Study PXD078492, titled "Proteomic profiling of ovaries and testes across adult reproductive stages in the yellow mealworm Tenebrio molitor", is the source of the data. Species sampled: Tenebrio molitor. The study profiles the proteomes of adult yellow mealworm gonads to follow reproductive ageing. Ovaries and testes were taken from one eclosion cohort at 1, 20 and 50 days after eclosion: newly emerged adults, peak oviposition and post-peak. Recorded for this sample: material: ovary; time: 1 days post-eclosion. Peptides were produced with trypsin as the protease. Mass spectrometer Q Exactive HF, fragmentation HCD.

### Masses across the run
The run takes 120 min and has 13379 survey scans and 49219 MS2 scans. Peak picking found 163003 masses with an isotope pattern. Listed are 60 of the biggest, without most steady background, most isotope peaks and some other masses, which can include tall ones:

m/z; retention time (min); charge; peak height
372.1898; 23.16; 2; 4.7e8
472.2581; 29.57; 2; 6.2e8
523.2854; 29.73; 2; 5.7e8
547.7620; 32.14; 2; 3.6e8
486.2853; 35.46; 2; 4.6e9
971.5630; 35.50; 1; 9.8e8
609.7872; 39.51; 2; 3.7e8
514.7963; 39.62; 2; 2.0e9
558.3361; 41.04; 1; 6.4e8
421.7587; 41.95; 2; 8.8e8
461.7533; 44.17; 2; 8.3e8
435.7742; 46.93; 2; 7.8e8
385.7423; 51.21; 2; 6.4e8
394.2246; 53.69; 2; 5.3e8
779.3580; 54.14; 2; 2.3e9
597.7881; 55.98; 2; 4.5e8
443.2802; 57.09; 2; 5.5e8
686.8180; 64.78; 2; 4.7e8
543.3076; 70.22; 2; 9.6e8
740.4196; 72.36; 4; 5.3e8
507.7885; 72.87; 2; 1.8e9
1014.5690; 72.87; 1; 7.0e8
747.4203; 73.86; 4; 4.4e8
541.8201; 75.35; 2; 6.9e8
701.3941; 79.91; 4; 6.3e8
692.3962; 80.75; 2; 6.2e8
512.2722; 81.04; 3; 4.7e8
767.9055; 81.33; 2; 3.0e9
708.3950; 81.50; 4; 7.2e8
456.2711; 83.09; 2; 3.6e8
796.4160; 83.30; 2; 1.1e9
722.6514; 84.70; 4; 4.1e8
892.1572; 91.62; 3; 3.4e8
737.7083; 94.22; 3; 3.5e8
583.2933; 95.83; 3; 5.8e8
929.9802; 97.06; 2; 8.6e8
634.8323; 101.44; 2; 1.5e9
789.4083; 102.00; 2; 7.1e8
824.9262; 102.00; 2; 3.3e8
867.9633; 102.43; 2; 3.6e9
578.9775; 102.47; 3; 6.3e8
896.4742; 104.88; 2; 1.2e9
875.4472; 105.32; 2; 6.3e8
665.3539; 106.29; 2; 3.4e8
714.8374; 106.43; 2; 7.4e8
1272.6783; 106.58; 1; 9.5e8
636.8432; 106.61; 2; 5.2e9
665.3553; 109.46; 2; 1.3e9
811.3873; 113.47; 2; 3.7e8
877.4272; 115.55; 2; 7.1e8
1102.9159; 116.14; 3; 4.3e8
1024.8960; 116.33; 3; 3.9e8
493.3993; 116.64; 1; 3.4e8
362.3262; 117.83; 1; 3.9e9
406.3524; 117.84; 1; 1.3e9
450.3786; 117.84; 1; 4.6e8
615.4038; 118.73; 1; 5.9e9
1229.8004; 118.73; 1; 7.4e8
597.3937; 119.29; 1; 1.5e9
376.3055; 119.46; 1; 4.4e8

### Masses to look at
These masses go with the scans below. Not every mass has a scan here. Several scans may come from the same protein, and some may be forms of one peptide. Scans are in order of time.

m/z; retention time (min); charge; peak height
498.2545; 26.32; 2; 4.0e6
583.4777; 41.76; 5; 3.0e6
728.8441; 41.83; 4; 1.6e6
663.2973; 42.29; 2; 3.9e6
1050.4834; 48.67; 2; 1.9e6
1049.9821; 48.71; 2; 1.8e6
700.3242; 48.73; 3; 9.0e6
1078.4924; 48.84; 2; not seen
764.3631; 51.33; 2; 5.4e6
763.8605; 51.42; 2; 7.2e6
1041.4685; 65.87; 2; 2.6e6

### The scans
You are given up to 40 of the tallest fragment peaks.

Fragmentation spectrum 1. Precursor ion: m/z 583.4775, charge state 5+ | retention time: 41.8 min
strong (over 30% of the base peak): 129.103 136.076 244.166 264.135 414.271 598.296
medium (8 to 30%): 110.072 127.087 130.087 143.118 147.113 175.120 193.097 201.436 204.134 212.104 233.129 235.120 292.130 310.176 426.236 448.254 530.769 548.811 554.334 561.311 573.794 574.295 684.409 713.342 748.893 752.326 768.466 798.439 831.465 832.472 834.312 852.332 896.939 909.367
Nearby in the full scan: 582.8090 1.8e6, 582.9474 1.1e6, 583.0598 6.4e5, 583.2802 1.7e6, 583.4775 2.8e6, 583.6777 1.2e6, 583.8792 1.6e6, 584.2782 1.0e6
Peak labels: y1 = 147.11 | y2 = 244.17 | y14²⁺ = 896.94 | y14³⁺ = 598.30 | y1-H2O = 129.10 | y1-NH3 = 130.09 | Imm-H = 110.07 | Imm-Y = 136.08
Best hit: ANGGIDTEQAYPYKAEDEKC[Carbamidomethyl]HYKPK at M+1
How sure: 55%
Source protein: C1 family cathepsin L2 (Q7YXL4), if the peptide is right

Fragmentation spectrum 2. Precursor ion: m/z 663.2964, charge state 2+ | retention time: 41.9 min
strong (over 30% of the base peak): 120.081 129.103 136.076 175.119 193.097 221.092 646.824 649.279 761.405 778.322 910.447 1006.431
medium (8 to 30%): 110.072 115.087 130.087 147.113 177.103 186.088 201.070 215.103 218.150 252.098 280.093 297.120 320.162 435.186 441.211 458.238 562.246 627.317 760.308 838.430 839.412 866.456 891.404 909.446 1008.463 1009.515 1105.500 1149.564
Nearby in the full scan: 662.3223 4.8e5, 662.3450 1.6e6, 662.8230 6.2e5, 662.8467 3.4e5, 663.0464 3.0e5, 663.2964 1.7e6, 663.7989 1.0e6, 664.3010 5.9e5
Peak labels: y1 = 147.11 | y5 = 562.25 | y6 = 649.28 | y7 = 778.32 | y8 = 891.40 | y9 = 1006.43 | y10 = 1105.50 | b2 = 221.09 | b3 = 320.16 | b4 = 435.19 | y1-H2O = 129.10 | y1-NH3 = 130.09 | y7-H2O = 760.31 | a2 = 193.10 | internal VD = 215.10 | Imm-Y = 136.08
Best hit: GYVDIESGNEDK
How sure: 99%
Source protein: C1 family cathepsin L2 (Q7YXL4)

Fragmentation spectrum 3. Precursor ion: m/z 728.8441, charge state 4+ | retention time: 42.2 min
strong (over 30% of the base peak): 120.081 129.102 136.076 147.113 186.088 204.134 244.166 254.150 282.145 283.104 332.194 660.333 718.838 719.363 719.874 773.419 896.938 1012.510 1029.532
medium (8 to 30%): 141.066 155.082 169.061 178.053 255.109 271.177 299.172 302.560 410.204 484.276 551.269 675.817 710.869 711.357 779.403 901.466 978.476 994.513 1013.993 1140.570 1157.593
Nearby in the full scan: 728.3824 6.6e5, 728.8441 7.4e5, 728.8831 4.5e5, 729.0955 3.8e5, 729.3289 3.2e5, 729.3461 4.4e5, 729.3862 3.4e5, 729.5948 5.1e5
Peak labels: y1 = 147.11 | y2 = 244.17 | y14²⁺ = 896.94 | y15²⁺ = 978.48 | y16²⁺ = 1013.99 | b2 = 186.09 | y1-H2O = 129.10 | b2-NH3 = 169.06 | b4-NH3 = 283.10 | Imm-Y = 136.08
Best hit: ANGGIDTEQAYPYKAEDEKC[Carbamidomethyl]HYKPK
How sure: 90%
Source protein: C1 family cathepsin L2 (Q7YXL4)

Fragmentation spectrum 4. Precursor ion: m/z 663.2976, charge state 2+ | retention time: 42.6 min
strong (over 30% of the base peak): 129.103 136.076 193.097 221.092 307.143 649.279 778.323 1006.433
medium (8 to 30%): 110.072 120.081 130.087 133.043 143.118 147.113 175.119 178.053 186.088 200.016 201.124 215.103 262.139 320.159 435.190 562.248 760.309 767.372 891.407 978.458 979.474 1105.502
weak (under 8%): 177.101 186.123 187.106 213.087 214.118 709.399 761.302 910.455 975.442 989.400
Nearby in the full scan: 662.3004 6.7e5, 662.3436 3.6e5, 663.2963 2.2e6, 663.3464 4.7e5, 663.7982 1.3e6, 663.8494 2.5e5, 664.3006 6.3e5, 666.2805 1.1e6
Same precursor as scan 2. Recurring here: that scan's b4, y1, y5, y6, y7, y8, y9 and y10.
Peak labels: y1 = 147.11 | y2 = 262.14 | y5 = 562.25 | y6 = 649.28 | y7 = 778.32 | y8 = 891.41 | y9 = 1006.43 | y10 = 1105.50 | b2 = 221.09 | b3 = 320.16 | b4 = 435.19 | y1-H2O = 129.10 | y1-NH3 = 130.09 | y7-H2O = 760.31 | y7-NH3 = 761.30 | y9-NH3 = 989.40 | a2 = 193.10 | internal VD-CO = 187.11 | internal VD = 215.10 | Imm-Y = 136.08
Best hit: GYVDIESGNEDK
How sure: 99%
Source protein: C1 family cathepsin L2 (Q7YXL4)

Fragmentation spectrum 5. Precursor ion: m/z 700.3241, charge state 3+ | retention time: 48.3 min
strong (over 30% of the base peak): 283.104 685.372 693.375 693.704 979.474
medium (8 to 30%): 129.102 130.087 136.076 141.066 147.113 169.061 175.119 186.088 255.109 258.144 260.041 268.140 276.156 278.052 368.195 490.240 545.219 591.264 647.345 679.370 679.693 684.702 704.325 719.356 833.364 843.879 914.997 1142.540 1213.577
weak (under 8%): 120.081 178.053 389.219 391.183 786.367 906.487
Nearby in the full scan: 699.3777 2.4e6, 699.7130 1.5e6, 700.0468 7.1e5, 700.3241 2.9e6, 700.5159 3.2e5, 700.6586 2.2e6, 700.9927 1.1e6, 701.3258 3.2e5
Against scan 3, the neutral mass is about 813.40 Da lighter. Recurring here: scan 3's b2 and y1. Moved by the same mass, divided by the ion's charge: that scan's y14²⁺ to 490.24 (y8²⁺ here).
Peak labels: y1 = 147.11 | y2 = 276.16 | y3 = 391.18 | y5 = 591.26 | y6 = 719.36 | y8 = 979.47 | y8²⁺ = 490.24 | y9 = 1142.54 | y10 = 1213.58 | y13²⁺ = 786.37 | y14²⁺ = 843.88 | b2 = 186.09 | y1-H2O = 129.10 | y1-NH3 = 130.09 | y2-H2O = 258.14 | b2-NH3 = 169.06 | b4-NH3 = 283.10 | internal PYK = 389.22 | internal PYKAED = 704.33 | Imm-Y = 136.08
Best hit: ANGGIDTEQAYPYKAEDEK
How sure: 99%
Source protein: C1 family cathepsin L2 (Q7YXL4)

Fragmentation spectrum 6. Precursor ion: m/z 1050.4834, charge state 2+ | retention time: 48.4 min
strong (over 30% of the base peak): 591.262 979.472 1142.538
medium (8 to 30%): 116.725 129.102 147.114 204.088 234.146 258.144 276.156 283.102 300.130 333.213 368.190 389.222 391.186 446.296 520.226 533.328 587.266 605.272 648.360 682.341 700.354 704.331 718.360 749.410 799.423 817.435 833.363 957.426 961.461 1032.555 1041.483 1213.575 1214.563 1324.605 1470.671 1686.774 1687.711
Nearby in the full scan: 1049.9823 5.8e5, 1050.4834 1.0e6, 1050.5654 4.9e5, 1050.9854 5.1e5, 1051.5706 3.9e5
Peak labels: y1 = 147.11 | y2 = 276.16 | y3 = 391.19 | y4 = 520.23 | y5 = 591.26 | y8 = 979.47 | y9 = 1142.54 | y10 = 1213.58 | y12 = 1470.67 | y14 = 1686.77 | b4 = 300.13 | b10 = 957.43 | y1-H2O = 129.10 | y2-H2O = 258.14 | y8-H2O = 961.46 | y11-NH3 = 1324.61 | b4-NH3 = 283.10 | prec-NH3²⁺ = 1041.48 | internal PYK = 389.22 | internal PYKAED = 704.33
Best hit: ANGGIDTEQAYPYKAEDEK at M+1
How sure: 99%
Source protein: C1 family cathepsin L2 (Q7YXL4)

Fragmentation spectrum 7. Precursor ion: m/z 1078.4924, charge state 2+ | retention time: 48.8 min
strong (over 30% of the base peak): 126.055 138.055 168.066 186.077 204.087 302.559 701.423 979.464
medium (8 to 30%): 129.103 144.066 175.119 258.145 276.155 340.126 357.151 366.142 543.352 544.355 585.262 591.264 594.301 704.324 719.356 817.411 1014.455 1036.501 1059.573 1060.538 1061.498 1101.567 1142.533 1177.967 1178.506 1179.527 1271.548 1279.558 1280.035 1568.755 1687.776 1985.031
Peak labels: y2 = 276.16 | y5 = 591.26 | y6 = 719.36 | y8 = 979.46 | y9 = 1142.53 | b4 = 357.15 | b6 = 585.26 | b10 = 1014.46 | y1-H2O = 129.10 | y2-H2O = 258.15 | b4-NH3 = 340.13 | internal PYKAED = 704.32
Best hit: [Carbamidomethyl]-ANGGIDTEQAYPYKAEDEK
How sure: 35%
Source protein: C1 family cathepsin L2 (Q7YXL4), if the peptide is right

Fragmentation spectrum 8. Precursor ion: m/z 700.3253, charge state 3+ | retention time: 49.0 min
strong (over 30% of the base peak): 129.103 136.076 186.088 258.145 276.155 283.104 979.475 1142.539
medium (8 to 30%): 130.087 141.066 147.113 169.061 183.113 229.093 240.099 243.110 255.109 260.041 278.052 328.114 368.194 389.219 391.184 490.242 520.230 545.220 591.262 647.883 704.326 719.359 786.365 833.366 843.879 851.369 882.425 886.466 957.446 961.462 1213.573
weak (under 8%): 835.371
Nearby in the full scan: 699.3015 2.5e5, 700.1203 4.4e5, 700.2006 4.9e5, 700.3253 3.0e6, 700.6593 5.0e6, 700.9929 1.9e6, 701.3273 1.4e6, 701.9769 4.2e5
Same precursor as scan 5. The peaks in common include scan 5's y5, y6, y8, y8²⁺, y9, y10, y13²⁺ and y14²⁺.
Peak labels: y1 = 147.11 | y2 = 276.16 | y3 = 391.18 | y4 = 520.23 | y5 = 591.26 | y6 = 719.36 | y7 = 882.43 | y8 = 979.48 | y8²⁺ = 490.24 | y9 = 1142.54 | y10 = 1213.57 | y13²⁺ = 786.37 | y14²⁺ = 843.88 | b2 = 186.09 | b3 = 243.11 | y1-H2O = 129.10 | y1-NH3 = 130.09 | y2-H2O = 258.15 | y8-H2O = 961.46 | y14-NH3²⁺ = 835.37 | b2-NH3 = 169.06 | b4-NH3 = 283.10 | internal NGG = 229.09 | internal PYK = 389.22 | internal PYKAED = 704.33 | Imm-Y = 136.08
Best hit: ANGGIDTEQAYPYKAEDEK
How sure: 99%
Source protein: C1 family cathepsin L2 (Q7YXL4)

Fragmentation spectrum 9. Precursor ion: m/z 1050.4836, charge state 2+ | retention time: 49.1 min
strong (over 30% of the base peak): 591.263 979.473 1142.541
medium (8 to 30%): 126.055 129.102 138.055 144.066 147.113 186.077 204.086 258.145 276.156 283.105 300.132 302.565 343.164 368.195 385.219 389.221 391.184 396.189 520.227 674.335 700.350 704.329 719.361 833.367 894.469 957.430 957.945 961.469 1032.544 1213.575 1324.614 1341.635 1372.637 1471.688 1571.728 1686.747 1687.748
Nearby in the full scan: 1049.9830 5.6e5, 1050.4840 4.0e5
Peak labels: y1 = 147.11 | y2 = 276.16 | y3 = 391.18 | y4 = 520.23 | y5 = 591.26 | y6 = 719.36 | y8 = 979.47 | y9 = 1142.54 | y10 = 1213.58 | y11 = 1341.64 | y13 = 1571.73 | y14 = 1686.75 | b4 = 300.13 | b10 = 957.43 | y1-H2O = 129.10 | y2-H2O = 258.15 | y8-H2O = 961.47 | y11-NH3 = 1324.61 | b4-NH3 = 283.11 | b5-NH3 = 396.19 | internal GGID = 343.16 | internal PYK = 389.22 | internal PYKAED = 704.33 | y14 M+1 = 1687.75
Best hit: ANGGIDTEQAYPYKAEDEK at M+1
How sure: 99%
Source protein: C1 family cathepsin L2 (Q7YXL4)

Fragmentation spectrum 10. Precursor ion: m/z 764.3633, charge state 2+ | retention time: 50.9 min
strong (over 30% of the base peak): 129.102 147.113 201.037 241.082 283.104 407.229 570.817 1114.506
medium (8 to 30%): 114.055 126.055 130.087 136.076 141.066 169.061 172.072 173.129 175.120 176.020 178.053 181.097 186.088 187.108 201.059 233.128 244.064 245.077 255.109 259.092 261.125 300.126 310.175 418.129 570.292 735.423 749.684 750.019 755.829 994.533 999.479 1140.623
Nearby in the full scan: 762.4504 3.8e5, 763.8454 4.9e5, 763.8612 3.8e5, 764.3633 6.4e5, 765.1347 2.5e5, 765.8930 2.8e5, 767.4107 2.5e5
Peak labels: y1 = 147.11 | y2 = 310.18 | y3 = 407.23 | y4 = 570.29 | y8 = 999.48 | y9 = 1114.51 | b2 = 186.09 | y1-H2O = 129.10 | y1-NH3 = 130.09 | b2-NH3 = 169.06 | b4-NH3 = 283.10 | Imm-Y = 136.08
Best hit: ANGGIDTEQAYPYK at M+1
How sure: 99%
Source protein: C1 family cathepsin L2 (Q7YXL4)

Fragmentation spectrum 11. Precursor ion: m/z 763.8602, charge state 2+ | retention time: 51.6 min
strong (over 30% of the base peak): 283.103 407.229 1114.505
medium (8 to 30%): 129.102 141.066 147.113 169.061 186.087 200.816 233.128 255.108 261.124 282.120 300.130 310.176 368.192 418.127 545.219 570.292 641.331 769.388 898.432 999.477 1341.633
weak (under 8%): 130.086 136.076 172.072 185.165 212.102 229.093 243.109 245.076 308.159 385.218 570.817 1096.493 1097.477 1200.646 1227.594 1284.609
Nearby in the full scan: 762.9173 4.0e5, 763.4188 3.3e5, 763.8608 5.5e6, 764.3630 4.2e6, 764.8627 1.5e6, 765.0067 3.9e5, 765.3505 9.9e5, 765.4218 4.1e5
Against scan 5, the neutral mass is about 572.24 Da lighter. Recurring here: scan 5's b2 and y1. Moved by the same mass: scan 5's y8 to 407.23 (y3 here), y9 to 570.29 (y4 here), y10 to 641.33 (y5 here).
Peak labels: y1 = 147.11 | y2 = 310.18 | y3 = 407.23 | y4 = 570.29 | y5 = 641.33 | y6 = 769.39 | y7 = 898.43 | y8 = 999.48 | y9 = 1114.51 | y10 = 1227.59 | y11 = 1284.61 | y12 = 1341.63 | b2 = 186.09 | b3 = 243.11 | b4 = 300.13 | y1-H2O = 129.10 | y1-NH3 = 130.09 | y9-H2O = 1096.49 | y9-NH3 = 1097.48 | b2-NH3 = 169.06 | b4-H2O = 282.12 | b4-NH3 = 283.10 | internal NG = 172.07 | internal NGG = 229.09 | internal YP-CO = 233.13 | internal YP = 261.12 | Imm-Y = 136.08
Best hit: ANGGIDTEQAYPYK
How sure: 99%
Source protein: C1 family cathepsin L2 (Q7YXL4)

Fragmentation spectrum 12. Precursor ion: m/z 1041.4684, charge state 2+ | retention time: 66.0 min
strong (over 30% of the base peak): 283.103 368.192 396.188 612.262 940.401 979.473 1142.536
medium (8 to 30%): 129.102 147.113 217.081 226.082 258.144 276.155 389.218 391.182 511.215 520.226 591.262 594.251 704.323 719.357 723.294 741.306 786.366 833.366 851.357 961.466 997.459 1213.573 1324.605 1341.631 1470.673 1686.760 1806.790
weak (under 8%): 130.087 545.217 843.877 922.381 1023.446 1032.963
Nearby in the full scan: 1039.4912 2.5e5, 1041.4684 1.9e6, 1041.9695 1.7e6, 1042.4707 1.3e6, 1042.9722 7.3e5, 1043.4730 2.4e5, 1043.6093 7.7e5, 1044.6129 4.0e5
Against scan 5, this peptide measures about 17.03 Da lighter. The peaks in common include scan 5's y3, y5, y6, y8, y9, y10, y13²⁺ and y14²⁺.
Peak labels: y1 = 147.11 | y2 = 276.16 | y3 = 391.18 | y4 = 520.23 | y5 = 591.26 | y6 = 719.36 | y8 = 979.47 | y9 = 1142.54 | y10 = 1213.57 | y11 = 1341.63 | y12 = 1470.67 | y13²⁺ = 786.37 | y14 = 1686.76 | y14²⁺ = 843.88 | b3 = 226.08 | b4 = 283.10 | b5 = 396.19 | b6 = 511.22 | b7 = 612.26 | b8 = 741.31 | b10 = 940.40 | b17 = 1806.79 | y1-H2O = 129.10 | y1-NH3 = 130.09 | y2-H2O = 258.14 | y8-H2O = 961.47 | y11-NH3 = 1324.61 | b7-H2O = 594.25 | b8-H2O = 723.29 | b9-H2O = 851.36 | b10-H2O = 922.38 | a5 = 368.19 | prec-NH3²⁺ = 1032.96 | internal DT = 217.08 | internal PYK = 389.22 | internal PYKAED = 704.32
Best hit: AN[Ammonia-loss]GGIDTEQAYPYKAEDEK
How sure: 70%
Source protein: C1 family cathepsin L2 (Q7YXL4), if the peptide is right

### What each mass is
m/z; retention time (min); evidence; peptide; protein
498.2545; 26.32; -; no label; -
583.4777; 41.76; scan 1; ANGGIDTEQAYPYKAEDEKC[Carbamidomethyl]HYKPK at M+1 (uncertain); C1 family cathepsin L2 (Q7YXL4), if the peptide is right
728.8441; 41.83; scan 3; ANGGIDTEQAYPYKAEDEKC[Carbamidomethyl]HYKPK; C1 family cathepsin L2 (Q7YXL4)
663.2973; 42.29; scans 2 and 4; GYVDIESGNEDK; C1 family cathepsin L2 (Q7YXL4)
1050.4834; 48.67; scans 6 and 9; ANGGIDTEQAYPYKAEDEK at M+1; C1 family cathepsin L2 (Q7YXL4)
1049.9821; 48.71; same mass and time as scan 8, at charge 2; ANGGIDTEQAYPYKAEDEK; C1 family cathepsin L2 (Q7YXL4)
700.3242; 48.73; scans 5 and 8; ANGGIDTEQAYPYKAEDEK; C1 family cathepsin L2 (Q7YXL4)
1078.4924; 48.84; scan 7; [Carbamidomethyl]-ANGGIDTEQAYPYKAEDEK (only a guess); C1 family cathepsin L2 (Q7YXL4), if the peptide is right
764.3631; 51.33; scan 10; ANGGIDTEQAYPYK at M+1; C1 family cathepsin L2 (Q7YXL4)
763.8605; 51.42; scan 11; ANGGIDTEQAYPYK; C1 family cathepsin L2 (Q7YXL4)
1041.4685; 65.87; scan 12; AN[Ammonia-loss]GGIDTEQAYPYKAEDEK (uncertain); C1 family cathepsin L2 (Q7YXL4), if the peptide is right

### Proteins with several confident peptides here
- Scans 2, 3, 4, 5, 6, 8, 9, 10 and 11: 4 peptides of C1 family cathepsin L2 (Q7YXL4). These scans cover residues 198-222 and 230-241 of its 337 residues. Scans 1, 7 and 12 may belong here too.